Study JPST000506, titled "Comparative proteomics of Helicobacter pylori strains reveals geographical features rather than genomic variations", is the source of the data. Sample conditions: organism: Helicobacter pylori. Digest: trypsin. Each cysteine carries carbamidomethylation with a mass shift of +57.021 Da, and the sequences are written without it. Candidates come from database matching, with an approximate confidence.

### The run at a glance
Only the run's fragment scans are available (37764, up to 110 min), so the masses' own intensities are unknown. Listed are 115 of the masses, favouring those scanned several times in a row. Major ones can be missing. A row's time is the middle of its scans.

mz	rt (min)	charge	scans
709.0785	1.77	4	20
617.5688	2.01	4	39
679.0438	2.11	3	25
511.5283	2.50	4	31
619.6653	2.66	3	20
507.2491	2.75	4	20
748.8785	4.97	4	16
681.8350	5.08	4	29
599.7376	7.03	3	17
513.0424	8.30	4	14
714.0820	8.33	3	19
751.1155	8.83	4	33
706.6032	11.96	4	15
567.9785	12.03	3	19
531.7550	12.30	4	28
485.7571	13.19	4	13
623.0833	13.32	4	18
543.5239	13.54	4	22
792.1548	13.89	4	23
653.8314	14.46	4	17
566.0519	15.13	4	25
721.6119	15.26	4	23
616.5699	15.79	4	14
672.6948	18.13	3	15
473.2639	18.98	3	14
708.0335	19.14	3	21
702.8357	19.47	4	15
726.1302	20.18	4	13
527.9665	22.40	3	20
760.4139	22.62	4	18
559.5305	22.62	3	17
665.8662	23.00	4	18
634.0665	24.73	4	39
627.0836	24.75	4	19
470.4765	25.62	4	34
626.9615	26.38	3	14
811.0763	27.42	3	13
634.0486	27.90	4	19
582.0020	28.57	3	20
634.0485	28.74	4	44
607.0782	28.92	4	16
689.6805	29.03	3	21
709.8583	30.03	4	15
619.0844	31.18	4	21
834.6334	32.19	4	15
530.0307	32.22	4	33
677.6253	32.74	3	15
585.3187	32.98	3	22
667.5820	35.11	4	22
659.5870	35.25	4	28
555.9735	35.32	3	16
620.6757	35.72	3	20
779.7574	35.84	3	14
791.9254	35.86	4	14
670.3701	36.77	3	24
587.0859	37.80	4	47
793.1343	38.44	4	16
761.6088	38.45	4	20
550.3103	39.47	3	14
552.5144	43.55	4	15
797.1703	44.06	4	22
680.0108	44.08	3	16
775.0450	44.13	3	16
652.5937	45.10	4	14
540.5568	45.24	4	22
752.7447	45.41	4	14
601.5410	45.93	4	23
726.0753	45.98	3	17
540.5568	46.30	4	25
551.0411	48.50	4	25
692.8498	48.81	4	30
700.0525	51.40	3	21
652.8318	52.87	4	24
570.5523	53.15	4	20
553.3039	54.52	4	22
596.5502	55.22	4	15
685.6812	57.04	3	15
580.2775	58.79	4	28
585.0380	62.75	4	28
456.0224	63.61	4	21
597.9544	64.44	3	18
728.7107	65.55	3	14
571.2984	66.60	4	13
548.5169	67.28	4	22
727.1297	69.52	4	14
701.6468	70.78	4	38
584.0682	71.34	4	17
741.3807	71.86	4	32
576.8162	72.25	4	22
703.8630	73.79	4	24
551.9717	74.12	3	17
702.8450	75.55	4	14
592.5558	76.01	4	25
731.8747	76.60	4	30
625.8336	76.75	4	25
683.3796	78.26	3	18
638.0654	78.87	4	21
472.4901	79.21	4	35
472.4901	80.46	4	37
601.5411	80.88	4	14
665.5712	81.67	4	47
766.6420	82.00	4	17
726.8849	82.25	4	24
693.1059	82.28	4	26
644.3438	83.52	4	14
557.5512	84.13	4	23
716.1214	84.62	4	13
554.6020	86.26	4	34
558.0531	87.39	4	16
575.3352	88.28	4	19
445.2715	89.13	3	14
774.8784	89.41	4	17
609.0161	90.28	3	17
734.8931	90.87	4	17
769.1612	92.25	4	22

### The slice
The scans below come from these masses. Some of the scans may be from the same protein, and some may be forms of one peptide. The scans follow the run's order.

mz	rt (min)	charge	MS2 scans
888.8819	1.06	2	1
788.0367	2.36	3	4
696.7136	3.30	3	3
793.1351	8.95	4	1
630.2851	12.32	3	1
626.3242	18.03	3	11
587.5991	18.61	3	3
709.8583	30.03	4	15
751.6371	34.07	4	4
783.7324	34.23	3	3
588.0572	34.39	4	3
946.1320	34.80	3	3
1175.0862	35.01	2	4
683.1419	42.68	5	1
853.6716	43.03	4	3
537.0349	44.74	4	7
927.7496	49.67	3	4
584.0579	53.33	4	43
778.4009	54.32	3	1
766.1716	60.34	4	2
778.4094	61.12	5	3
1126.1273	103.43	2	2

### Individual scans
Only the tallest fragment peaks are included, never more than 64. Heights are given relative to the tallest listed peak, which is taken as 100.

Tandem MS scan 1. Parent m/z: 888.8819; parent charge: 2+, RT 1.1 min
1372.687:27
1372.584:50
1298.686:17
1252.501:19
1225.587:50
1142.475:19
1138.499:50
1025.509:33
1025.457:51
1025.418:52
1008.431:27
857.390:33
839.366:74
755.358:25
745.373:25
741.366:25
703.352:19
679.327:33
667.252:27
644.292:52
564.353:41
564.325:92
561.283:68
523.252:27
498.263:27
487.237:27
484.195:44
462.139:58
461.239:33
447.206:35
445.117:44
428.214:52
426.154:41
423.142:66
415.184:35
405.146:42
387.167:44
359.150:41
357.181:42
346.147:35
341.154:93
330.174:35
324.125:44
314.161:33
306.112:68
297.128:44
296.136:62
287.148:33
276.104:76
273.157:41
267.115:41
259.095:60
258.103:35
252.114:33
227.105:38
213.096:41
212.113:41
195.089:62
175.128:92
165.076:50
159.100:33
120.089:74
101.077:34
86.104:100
Annotation:
| m/z | ion |
|---|---|
| 564.325 | y4 |
| 839.366 | y6 |
| 1025.457 | y7 |
| 1225.587 | y9 |
| 276.104 | b2 |
| 405.146 | b3 |
| 1008.431 | y7-NH3 |
Interpretation: M(ox)QEFSLWCDFIER
Probability correct: 90%
Competing matches: none

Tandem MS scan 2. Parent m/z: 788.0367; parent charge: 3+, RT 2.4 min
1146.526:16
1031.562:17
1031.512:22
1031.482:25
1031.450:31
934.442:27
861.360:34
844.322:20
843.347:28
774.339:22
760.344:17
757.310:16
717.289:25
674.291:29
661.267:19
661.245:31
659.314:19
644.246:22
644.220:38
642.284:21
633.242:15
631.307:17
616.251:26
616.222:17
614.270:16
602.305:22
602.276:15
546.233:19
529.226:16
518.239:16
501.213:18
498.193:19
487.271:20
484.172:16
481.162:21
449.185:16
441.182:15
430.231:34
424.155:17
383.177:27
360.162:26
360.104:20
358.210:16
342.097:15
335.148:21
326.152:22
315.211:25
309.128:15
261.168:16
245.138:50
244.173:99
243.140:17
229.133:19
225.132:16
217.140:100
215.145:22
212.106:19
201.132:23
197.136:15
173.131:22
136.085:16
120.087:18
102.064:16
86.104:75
Annotation:
| m/z | ion |
|---|---|
| 430.231 | y4 |
| 674.291 | y6 |
| 934.442 | y8 |
| 1031.512 | y9 |
| 1146.526 | y10 |
| 498.193 | b5 |
| 661.267 | b6 |
| 774.339 | b7 |
| 861.360 | b8 |
| 481.162 | b5-NH3 |
| 644.220 | b6-NH3 |
| 757.310 | b7-NH3 |
| 843.347 | b8-H2O |
| 358.210 | internal PFL |
| 360.104 | internal EDD |
| 546.233 | internal PNNGY |
| 602.276 | internal PFLED |
| 659.314 | internal PNNGYI |
Interpretation: DPNNGYISLEIDPFLEDDAPK
Probability correct: 90%
Competing matches: none

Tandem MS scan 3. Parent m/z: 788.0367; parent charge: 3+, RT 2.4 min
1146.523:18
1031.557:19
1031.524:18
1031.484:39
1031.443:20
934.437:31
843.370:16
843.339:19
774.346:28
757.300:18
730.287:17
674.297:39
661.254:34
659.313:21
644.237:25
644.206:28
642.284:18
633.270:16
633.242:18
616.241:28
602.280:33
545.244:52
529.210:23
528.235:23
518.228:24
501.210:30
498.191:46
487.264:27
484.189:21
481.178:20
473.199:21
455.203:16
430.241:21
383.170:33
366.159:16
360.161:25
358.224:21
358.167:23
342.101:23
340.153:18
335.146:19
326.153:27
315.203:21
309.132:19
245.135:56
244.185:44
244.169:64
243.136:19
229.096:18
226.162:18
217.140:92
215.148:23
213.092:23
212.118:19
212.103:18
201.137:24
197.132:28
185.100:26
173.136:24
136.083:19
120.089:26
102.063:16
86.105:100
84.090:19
Same precursor as scan 2 and at about the same time. Recurring here: scan 2's b5, b6, b7, y6, y8, y9 and y10.
Annotation:
| m/z | ion |
|---|---|
| 244.169 | y2 |
| 315.203 | y3 |
| 674.297 | y6 |
| 934.437 | y8 |
| 1031.524 | y9 |
| 1146.523 | y10 |
| 498.191 | b5 |
| 661.254 | b6 |
| 774.346 | b7 |
| 528.235 | y5-NH3 |
| 644.237 | b6-NH3 |
| 757.300 | b7-NH3 |
| 843.370 | b8-H2O |
| 602.280 | internal PFLED |
| 659.313 | internal PNNGYI |
Interpretation: DPNNGYISLEIDPFLEDDAPK
Probability correct: 90%
Competing matches: none

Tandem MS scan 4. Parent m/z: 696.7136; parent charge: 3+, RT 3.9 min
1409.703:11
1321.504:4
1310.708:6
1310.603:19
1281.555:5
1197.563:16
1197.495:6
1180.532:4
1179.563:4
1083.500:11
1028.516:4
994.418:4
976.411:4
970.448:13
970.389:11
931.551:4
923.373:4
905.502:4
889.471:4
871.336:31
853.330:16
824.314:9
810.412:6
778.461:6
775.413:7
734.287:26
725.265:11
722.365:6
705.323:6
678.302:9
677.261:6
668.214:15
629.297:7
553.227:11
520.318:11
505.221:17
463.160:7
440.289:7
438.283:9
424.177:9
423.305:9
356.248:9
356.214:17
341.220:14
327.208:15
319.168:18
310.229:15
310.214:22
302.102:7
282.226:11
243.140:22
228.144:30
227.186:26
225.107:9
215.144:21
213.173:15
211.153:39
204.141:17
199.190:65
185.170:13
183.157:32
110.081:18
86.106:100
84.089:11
Annotation:
| m/z | ion |
|---|---|
| 505.221 | y5 |
| 677.261 | y7 |
| 734.287 | y8 |
| 871.336 | y9 |
| 1083.500 | y11 |
| 1197.563 | y12 |
| 1310.603 | y13 |
| 1409.703 | y14 |
| 810.412 | y16++ |
| 356.214 | b3 |
| 853.330 | y9-H2O |
| 1180.532 | y12-NH3 |
Interpretation: IIELPLVINLVHGGDGEDGK
Probability correct: 90%
Competing matches: none

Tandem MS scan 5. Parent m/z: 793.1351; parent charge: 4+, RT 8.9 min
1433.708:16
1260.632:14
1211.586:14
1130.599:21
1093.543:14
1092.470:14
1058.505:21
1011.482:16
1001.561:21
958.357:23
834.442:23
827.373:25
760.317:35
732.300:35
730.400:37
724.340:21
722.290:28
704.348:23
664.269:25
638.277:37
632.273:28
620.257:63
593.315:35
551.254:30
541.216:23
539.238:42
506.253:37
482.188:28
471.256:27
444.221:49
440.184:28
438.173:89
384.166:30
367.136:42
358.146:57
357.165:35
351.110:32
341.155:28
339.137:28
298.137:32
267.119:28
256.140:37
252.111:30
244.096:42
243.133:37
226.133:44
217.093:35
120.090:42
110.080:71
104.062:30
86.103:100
Annotation:
| m/z | ion |
|---|---|
| 730.400 | y6 |
| 1001.561 | y9 |
| 367.136 | b3 |
| 438.173 | b4 |
| 551.254 | b5 |
| 638.277 | b6 |
| 1211.586 | b23-H2O++ |
| 339.137 | a3 |
Interpretation: N(deam)NHAISLTPPSAYDEIGQMQASINENILK
Probability correct: 30%
Competing matches: NN(deam)HAISLTPPSAYDEIGQMQASINENILK 30%

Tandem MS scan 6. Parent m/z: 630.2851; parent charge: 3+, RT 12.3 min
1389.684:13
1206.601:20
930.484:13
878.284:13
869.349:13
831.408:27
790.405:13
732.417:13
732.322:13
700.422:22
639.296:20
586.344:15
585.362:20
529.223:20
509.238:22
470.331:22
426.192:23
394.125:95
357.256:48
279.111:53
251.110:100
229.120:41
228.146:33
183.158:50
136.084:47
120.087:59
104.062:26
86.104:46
Annotation:
| m/z | ion |
|---|---|
| 357.256 | y3 |
| 470.331 | y4 |
| 585.362 | y5 |
| 394.125 | b3 |
Interpretation: DYDYILDCMDDLPIK
Probability correct: 90%
Competing matches: none

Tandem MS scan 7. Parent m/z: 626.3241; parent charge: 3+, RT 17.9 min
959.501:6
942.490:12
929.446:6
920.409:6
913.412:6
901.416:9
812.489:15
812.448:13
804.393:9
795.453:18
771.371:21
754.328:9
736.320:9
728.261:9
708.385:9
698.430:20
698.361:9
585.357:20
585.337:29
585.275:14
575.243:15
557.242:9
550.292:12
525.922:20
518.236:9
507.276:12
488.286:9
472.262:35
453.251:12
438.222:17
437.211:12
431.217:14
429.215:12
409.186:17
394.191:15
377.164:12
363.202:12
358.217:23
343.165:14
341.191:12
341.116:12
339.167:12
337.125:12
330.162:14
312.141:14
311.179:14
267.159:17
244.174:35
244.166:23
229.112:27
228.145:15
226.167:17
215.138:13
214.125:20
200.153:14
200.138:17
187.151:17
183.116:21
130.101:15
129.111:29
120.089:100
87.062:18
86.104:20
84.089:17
Annotation:
| m/z | ion |
|---|---|
| 244.166 | y2 |
| 358.217 | y3 |
| 472.262 | y4 |
| 585.337 | y5 |
| 698.430 | y6 |
| 812.448 | y7 |
| 429.215 | b4 |
| 771.371 | b7 |
| 795.453 | y7-NH3 |
| 942.490 | y8-NH3 |
| 754.328 | b7-NH3 |
| 901.416 | b8-NH3 |
Interpretation: VNNTLNDFFNLLNNPK
Probability correct: 90%
Competing matches: none

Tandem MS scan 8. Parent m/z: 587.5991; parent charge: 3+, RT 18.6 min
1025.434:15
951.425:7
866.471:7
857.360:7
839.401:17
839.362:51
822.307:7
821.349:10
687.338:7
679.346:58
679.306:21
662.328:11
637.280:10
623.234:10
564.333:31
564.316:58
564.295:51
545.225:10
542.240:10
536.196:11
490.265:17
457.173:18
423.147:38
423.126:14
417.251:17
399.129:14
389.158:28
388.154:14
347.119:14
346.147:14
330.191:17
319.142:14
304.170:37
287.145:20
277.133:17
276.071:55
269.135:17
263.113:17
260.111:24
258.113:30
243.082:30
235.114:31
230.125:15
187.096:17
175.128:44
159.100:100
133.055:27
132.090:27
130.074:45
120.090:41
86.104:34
Against scan 1, the neutral mass is about 15.97 Da lighter. The peaks in common include that scan's y4, y6 and y7.
Annotation:
| m/z | ion |
|---|---|
| 417.251 | y3 |
| 564.316 | y4 |
| 679.346 | y5 |
| 839.362 | y6 |
| 1025.434 | y7 |
| 260.111 | b2 |
| 389.158 | b3 |
| 662.328 | y5-NH3 |
| 821.349 | y6-H2O |
| 243.082 | b2-NH3 |
Interpretation: MQEFSLWCDFIER
Probability correct: 99%
Competing matches: none

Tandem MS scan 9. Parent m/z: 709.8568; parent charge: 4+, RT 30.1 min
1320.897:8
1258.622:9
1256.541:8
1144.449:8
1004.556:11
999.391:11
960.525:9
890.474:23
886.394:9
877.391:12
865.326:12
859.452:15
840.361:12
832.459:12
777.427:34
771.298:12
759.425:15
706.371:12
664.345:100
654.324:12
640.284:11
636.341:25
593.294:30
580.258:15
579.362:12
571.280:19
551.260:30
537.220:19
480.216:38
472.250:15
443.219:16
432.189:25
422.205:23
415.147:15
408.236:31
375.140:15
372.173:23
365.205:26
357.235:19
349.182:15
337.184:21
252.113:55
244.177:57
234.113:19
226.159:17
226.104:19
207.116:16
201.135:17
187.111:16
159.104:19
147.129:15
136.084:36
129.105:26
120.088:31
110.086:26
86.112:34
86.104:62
Annotation:
| m/z | ion |
|---|---|
| 859.452 | y7 |
| 1258.622 | y11 |
| 252.113 | b3 |
| 480.216 | b5 |
| 593.294 | b6 |
| 664.345 | b7 |
| 777.427 | b8 |
| 1004.556 | b11 |
| 759.425 | b8-H2O |
Interpretation: GGHIDLAILGGMEVSQNGDLANWMIPK
Probability correct: 90%
Competing matches: none

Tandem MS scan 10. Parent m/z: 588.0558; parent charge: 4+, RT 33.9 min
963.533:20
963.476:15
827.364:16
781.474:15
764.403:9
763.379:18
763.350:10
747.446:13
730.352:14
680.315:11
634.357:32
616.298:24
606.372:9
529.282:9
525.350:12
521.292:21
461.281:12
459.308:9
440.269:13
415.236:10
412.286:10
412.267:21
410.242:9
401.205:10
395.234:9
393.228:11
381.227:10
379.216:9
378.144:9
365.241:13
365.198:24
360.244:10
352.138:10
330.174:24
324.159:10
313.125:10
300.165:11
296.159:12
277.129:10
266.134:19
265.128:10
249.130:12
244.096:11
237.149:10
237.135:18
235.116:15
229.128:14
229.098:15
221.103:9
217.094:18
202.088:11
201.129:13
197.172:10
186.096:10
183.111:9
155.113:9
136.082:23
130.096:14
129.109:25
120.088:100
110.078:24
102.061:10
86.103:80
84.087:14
Annotation:
| m/z | ion |
|---|---|
| 680.315 | y6 |
| 827.364 | y7 |
| 393.228 | b4 |
| 521.292 | b5 |
| 634.357 | b6 |
| 747.446 | b7 |
| 963.533 | b9 |
| 277.129 | y2-NH3 |
| 415.236 | y4-CH4SO |
| 763.379 | y7-CH4SO |
Interpretation: GVVHQLITDLAVFEFSNNAM(ox)K
Probability correct: 90%
Competing matches: none

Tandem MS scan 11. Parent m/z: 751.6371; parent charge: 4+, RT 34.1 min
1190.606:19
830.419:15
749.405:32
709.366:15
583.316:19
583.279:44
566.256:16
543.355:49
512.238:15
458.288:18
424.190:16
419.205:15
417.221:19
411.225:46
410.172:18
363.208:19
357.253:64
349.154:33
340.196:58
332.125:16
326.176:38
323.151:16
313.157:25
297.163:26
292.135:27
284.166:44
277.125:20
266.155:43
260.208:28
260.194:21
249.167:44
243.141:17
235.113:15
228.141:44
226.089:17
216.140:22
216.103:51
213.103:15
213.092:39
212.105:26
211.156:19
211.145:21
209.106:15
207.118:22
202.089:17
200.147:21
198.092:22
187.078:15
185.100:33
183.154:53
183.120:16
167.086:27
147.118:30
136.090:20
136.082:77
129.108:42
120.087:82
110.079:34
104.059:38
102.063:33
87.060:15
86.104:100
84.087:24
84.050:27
Annotation:
| m/z | ion |
|---|---|
| 260.194 | y2 |
| 357.253 | y3 |
| 458.288 | y4 |
| 749.405 | y6 |
| 1190.606 | y10 |
| 512.238 | b5-H2O |
| 583.279 | b6-H2O |
Interpretation: NSINTAPLEALNAYLLDPNTEYQTPLK
Probability correct: 40%
Competing matches: NSINTAPLEALNAYLIDPNTEYQTPLK 20%

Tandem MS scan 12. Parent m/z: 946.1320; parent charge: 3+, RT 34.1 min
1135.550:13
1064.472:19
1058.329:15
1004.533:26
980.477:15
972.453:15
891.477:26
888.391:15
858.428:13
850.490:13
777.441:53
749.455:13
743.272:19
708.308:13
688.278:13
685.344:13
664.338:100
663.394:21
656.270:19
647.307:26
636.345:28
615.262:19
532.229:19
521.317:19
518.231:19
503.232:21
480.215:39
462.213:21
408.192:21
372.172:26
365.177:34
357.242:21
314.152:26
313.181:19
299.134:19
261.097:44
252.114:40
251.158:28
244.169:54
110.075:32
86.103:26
The same neutral mass as scan 9, in a different charge state, but 4 min later. The peaks in common include that scan's b3, b5, b7 and b11.
Annotation:
| m/z | ion |
|---|---|
| 244.169 | y2 |
| 252.114 | b3 |
| 480.215 | b5 |
| 664.338 | b7 |
| 1004.533 | b11 |
| 685.344 | y12-NH3++ |
| 462.213 | b5-H2O |
| 980.477 | b20-H2O++ |
| 636.345 | a7 |
Interpretation: GGHIDLAILGGMEVSQNGDLANWMIPK
Probability correct: 60%
Competing matches: none

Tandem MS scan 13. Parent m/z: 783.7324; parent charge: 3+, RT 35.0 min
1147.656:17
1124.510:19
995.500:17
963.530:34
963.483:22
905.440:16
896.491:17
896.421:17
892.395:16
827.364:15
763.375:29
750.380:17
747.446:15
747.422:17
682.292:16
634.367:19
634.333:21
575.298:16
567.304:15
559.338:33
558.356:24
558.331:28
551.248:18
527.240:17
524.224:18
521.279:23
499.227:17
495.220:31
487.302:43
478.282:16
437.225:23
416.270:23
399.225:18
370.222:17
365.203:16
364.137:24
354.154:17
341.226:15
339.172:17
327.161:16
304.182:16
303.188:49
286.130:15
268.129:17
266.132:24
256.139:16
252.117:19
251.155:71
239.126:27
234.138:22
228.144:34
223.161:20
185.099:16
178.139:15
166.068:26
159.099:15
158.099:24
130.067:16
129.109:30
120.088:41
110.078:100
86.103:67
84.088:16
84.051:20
Same neutral mass as scan 10, in a different charge state. The peaks in common include scan 10's b5, b6, b7, b9 and y7.
Annotation:
| m/z | ion |
|---|---|
| 827.364 | y7 |
| 521.279 | b5 |
| 634.367 | b6 |
| 747.446 | b7 |
| 963.530 | b9 |
| 1147.656 | b11 |
| 763.375 | y7-CH4SO |
Interpretation: GVVHQLITDLAVFEFSNNAM(ox)K
Probability correct: 90%
Competing matches: none

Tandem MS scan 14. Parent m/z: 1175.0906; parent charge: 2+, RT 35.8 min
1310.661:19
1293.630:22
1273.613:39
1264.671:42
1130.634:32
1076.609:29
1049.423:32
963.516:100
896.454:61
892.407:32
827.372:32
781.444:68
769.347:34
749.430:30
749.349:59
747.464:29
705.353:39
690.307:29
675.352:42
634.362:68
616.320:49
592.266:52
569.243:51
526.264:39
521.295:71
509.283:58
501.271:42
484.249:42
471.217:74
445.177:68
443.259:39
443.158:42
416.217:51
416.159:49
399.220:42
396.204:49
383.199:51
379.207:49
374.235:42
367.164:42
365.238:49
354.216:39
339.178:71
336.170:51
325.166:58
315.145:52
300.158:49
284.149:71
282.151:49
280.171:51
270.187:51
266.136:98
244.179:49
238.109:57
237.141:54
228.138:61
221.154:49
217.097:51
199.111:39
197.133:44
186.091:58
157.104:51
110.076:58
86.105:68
Same neutral mass as scan 13, at another charge. Recurring here: that scan's b6, b9 and y7.
Annotation:
| m/z | ion |
|---|---|
| 827.372 | y7 |
| 1273.613 | y11 |
| 634.362 | b6 |
| 747.464 | b7 |
| 963.516 | b9 |
| 1076.609 | b10 |
| 1130.634 | b11-NH3 |
Interpretation: GVVHQLITDLAVFEFSNNAM(ox)K
Probability correct: 90%
Competing matches: none

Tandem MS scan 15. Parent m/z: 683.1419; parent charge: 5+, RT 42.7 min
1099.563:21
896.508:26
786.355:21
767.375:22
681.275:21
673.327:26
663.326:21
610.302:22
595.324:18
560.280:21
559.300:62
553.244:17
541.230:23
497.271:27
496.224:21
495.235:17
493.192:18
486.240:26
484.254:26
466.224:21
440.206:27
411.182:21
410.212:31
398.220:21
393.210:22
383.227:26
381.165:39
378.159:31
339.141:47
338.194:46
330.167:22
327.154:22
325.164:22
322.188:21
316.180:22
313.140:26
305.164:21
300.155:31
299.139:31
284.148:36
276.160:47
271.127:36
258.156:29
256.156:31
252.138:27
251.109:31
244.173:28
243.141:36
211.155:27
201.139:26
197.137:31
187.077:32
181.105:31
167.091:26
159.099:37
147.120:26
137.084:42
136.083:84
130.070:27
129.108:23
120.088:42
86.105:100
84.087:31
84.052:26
Annotation:
| m/z | ion |
|---|---|
| 276.160 | y2 |
| 673.327 | y5 |
| 663.326 | y30^5 |
| 378.159 | b3 |
| 541.230 | b4 |
| 130.070 | y2-NH3++ |
| 681.275 | b6-H2O |
Interpretation: VDYYGTPTALNQVGSVMSLDATTLQINPWEK
Probability correct: 60%
Competing matches: none

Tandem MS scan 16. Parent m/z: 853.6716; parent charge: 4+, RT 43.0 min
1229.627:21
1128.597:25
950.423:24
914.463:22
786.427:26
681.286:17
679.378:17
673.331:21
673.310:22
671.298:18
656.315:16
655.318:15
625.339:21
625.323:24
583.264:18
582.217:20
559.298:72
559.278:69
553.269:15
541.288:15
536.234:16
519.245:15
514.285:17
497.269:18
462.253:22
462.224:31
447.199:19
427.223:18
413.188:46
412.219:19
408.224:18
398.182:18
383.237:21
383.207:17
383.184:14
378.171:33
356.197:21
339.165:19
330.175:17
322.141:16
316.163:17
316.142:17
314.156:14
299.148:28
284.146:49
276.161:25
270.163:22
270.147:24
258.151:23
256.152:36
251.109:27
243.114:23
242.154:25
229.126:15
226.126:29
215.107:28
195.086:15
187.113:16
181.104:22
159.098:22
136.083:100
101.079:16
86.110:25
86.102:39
Annotation:
| m/z | ion |
|---|---|
| 559.278 | y4 |
| 673.331 | y5 |
| 786.427 | y6 |
| 914.463 | y7 |
| 514.285 | y8++ |
| 1128.597 | y9 |
| 378.171 | b3 |
| 541.288 | y4-H2O |
| 655.318 | y5-H2O |
| 656.315 | y5-NH3 |
| 681.286 | b6-H2O |
| 950.423 | b9-H2O |
Interpretation: VDYYGTPTALNQVGSVMSLDATTLQINPWEK
Probability correct: 60%
Competing matches: none

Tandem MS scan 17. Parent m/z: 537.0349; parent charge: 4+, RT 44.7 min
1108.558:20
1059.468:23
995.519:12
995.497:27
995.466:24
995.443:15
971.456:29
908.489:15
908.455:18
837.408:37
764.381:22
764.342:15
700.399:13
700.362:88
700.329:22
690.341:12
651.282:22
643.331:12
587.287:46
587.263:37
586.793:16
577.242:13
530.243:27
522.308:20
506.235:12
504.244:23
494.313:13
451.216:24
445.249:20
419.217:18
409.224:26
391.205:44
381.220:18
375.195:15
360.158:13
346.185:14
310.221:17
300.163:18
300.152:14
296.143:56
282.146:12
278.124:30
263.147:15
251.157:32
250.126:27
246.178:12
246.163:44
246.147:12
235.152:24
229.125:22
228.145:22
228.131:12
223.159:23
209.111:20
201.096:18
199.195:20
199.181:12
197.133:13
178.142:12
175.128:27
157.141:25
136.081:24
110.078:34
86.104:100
Annotation:
| m/z | ion |
|---|---|
| 375.195 | y3 |
| 504.244 | y4 |
| 651.282 | y5 |
| 451.216 | y7++ |
| 1059.468 | y9 |
| 530.243 | y9++ |
| 586.793 | y10++ |
| 643.331 | y11++ |
| 228.131 | b2 |
| 391.205 | b3 |
| 690.341 | b6 |
| 228.145 | y2-H2O |
| 229.125 | y2-NH3 |
| 700.362 | y6-CH4SO |
| 419.217 | y7-CH4SO++ |
| 908.455 | y8-CH4SO |
Interpretation: LNYVEAVALISAHIM(ox)EEAR
Probability correct: 99%
Competing matches: none

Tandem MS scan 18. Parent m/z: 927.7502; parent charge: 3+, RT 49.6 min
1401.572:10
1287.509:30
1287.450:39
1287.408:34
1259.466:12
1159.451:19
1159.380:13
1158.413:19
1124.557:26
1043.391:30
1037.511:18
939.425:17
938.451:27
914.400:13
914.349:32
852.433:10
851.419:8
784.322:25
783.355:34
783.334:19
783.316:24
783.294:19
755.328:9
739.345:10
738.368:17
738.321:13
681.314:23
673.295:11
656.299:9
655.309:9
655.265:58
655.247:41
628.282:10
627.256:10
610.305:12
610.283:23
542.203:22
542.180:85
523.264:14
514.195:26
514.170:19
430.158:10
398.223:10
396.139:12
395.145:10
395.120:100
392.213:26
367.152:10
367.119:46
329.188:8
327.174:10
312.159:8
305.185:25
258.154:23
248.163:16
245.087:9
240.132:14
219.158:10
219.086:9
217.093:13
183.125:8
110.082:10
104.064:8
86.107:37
Annotation:
| m/z | ion |
|---|---|
| 248.163 | y2 |
| 305.185 | y3 |
| 392.213 | y4 |
| 783.355 | b13++ |
| 851.419 | y8-NH3 |
| 329.188 | a3 |
Interpretation: LNEEKAYSFM(ox)QHAFSGGEISFSGTK
Probability correct: 30%
Competing matches: none

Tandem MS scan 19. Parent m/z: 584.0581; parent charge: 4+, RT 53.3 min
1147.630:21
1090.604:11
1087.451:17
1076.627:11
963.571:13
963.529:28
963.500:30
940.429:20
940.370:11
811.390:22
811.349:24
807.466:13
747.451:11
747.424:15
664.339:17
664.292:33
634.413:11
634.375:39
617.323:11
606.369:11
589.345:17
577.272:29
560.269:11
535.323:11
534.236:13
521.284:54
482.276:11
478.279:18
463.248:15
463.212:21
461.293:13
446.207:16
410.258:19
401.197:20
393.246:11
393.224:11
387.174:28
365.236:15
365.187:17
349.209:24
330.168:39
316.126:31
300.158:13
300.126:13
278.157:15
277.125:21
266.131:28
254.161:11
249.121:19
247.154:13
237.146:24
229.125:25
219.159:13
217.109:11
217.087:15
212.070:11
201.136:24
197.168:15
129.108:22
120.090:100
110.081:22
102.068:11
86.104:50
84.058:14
Against scan 14, this peptide measures about 15.96 Da lighter. Shared peaks include scan 14's b6, b7, b9 and b10. Shifted by that mass: that scan's y7 to 811.390.
Annotation:
| m/z | ion |
|---|---|
| 278.157 | y2 |
| 577.272 | y5 |
| 811.390 | y7 |
| 940.429 | y8 |
| 393.224 | b4 |
| 521.284 | b5 |
| 634.375 | b6 |
| 747.451 | b7 |
| 963.529 | b9 |
| 482.276 | b9++ |
| 1076.627 | b10 |
| 1147.630 | b11 |
| 446.207 | y4-NH3 |
| 300.158 | internal DLA |
| 316.126 | internal SNN |
| 330.168 | internal ITD |
| 478.279 | internal VHQL |
Interpretation: GVVHQLITDLAVFEFSNNAMK
Probability correct: 99%
Competing matches: none

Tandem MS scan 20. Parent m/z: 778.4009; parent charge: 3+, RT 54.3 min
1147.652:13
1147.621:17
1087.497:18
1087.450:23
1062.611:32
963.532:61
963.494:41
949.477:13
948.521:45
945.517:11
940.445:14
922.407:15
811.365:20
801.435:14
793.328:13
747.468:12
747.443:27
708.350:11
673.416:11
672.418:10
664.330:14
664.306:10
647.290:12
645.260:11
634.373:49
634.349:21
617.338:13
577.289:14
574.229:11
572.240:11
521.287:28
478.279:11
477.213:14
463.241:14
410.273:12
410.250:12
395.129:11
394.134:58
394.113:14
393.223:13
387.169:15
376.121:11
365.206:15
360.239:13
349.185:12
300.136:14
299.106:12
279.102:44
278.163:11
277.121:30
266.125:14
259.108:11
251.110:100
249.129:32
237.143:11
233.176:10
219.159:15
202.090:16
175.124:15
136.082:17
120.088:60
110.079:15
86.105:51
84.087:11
The same neutral mass as scan 19, in a different charge state. Shared peaks include that scan's b4, b5, b6, b7, b9 and b11.
Annotation:
| m/z | ion |
|---|---|
| 349.185 | y3 |
| 463.241 | y4 |
| 664.306 | y6 |
| 811.365 | y7 |
| 1087.497 | y9 |
| 393.223 | b4 |
| 521.287 | b5 |
| 634.373 | b6 |
| 747.443 | b7 |
| 963.532 | b9 |
| 1147.652 | b11 |
| 647.290 | y6-NH3 |
| 922.407 | y8-H2O |
| 617.338 | b6-NH3 |
| 945.517 | b9-H2O |
| 478.279 | internal VHQL |
Interpretation: GVVHQLITDLAVFEFSNNAMK
Probability correct: 99%
Competing matches: none

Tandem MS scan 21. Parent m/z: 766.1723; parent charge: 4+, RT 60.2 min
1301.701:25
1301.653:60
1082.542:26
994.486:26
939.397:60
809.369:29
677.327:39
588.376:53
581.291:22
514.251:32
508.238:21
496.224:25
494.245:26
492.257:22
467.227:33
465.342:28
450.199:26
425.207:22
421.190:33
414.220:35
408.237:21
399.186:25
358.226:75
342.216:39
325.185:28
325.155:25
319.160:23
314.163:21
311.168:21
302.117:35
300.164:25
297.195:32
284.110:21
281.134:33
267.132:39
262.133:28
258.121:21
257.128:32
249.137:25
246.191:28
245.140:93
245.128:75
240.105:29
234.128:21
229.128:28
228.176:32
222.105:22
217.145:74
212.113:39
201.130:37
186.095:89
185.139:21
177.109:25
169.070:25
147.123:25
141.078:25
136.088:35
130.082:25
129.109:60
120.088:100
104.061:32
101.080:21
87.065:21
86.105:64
Annotation:
| m/z | ion |
|---|---|
| 588.376 | y6 |
| 1301.701 | y14 |
| 257.128 | b3 |
| 467.227 | b5-H2O |
| 581.291 | b6-NH3 |
| 229.128 | a3 |
Interpretation: ANALDLIGFNFPFIVKPSNAGSSLGVSVVK
Probability correct: 60%
Competing matches: none

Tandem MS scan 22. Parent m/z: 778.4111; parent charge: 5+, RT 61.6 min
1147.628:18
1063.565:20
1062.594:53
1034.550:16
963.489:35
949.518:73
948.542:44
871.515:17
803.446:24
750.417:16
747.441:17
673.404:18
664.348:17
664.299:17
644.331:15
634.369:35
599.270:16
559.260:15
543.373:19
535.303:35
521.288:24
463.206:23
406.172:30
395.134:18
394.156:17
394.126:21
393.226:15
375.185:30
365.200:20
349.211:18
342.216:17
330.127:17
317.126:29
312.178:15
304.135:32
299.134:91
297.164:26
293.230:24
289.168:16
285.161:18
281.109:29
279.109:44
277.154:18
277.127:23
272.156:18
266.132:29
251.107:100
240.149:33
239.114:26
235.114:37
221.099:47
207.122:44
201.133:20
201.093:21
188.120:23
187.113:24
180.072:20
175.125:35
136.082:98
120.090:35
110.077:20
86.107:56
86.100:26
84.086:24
Annotation: no assignments
Interpretation: none found

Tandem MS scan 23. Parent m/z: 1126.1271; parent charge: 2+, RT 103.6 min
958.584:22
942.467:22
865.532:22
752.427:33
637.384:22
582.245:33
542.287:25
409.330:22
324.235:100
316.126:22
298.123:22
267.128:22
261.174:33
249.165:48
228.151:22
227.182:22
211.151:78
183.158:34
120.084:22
Annotation:
| m/z | ion |
|---|---|
| 752.427 | b6 |
| 865.532 | b7 |
| 120.084 | imm. F |
Interpretation: TYFVLKLQSKGMIFYATIK
Probability correct: 25%
Competing matches: none

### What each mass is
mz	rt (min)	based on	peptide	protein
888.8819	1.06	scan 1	M(ox)QEFSLWCDFIER	tal
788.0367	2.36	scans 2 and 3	DPNNGYISLEIDPFLEDDAPK	tal
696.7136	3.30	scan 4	IIELPLVINLVHGGDGEDGK	ddl
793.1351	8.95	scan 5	N(deam)NHAISLTPPSAYDEIGQMQASINENILK (only a guess)	Methyl-accepting chemotaxis protein (A0AB74KLL5), if the peptide is right
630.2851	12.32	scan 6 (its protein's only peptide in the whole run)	DYDYILDCMDDLPIK	Molybdopterin biosynthesis protein (A0A238GVI4) (rests on one peptide)
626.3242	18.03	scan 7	VNNTLNDFFNLLNNPK	Methyl-accepting chemotaxis protein (A0AB74KLL5)
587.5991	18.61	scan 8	MQEFSLWCDFIER	tal
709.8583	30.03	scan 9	GGHIDLAILGGMEVSQNGDLANWMIPK	scoB
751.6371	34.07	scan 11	NSINTAPLEALNAYLLDPNTEYQTPLK (only a guess)	tal, if the peptide is right
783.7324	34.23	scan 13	GVVHQLITDLAVFEFSNNAM(ox)K	scoB
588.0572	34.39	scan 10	GVVHQLITDLAVFEFSNNAM(ox)K	scoB
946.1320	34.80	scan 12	GGHIDLAILGGMEVSQNGDLANWMIPK (uncertain)	scoB, if the peptide is right
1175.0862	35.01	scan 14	GVVHQLITDLAVFEFSNNAM(ox)K	scoB
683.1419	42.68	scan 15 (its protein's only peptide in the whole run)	VDYYGTPTALNQVGSVMSLDATTLQINPWEK (uncertain)	frr, if the peptide is right (rests on one peptide)
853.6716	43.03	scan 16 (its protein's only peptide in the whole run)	VDYYGTPTALNQVGSVMSLDATTLQINPWEK (uncertain)	frr, if the peptide is right (rests on one peptide)
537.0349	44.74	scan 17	LNYVEAVALISAHIM(ox)EEAR	ureA
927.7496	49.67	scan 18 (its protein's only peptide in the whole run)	LNEEKAYSFM(ox)QHAFSGGEISFSGTK (only a guess)	Type I restriction endonuclease subunit R (A0A438XZS3), if the peptide is right (rests on one peptide)
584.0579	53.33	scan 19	GVVHQLITDLAVFEFSNNAMK	scoB
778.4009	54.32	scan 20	GVVHQLITDLAVFEFSNNAMK	scoB
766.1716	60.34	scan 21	ANALDLIGFNFPFIVKPSNAGSSLGVSVVK (uncertain)	ddl, if the peptide is right
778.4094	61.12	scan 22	not assigned	-
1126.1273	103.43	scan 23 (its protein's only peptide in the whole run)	TYFVLKLQSKGMIFYATIK (only a guess)	ComEC family DNA internalization-related competence protein (A0ABD7CDJ6), if the peptide is right (rests on one peptide)

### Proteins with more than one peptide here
- Scans 1, 2, 3 and 8: 2 peptides of Transaldolase (tal, A0AAE7P948). These scans cover residues 1-13 and 87-107 of its 316 residues. Scan 11 may belong here too.
- Scans 9, 10, 13, 14, 19 and 20: 2 peptides of Succinyl-CoA:3-ketoacid coenzyme A transferase subunit B (scoB, P56007). These scans cover residues 90-116 and 162-182 of its 207 residues. Scan 12 may belong here too.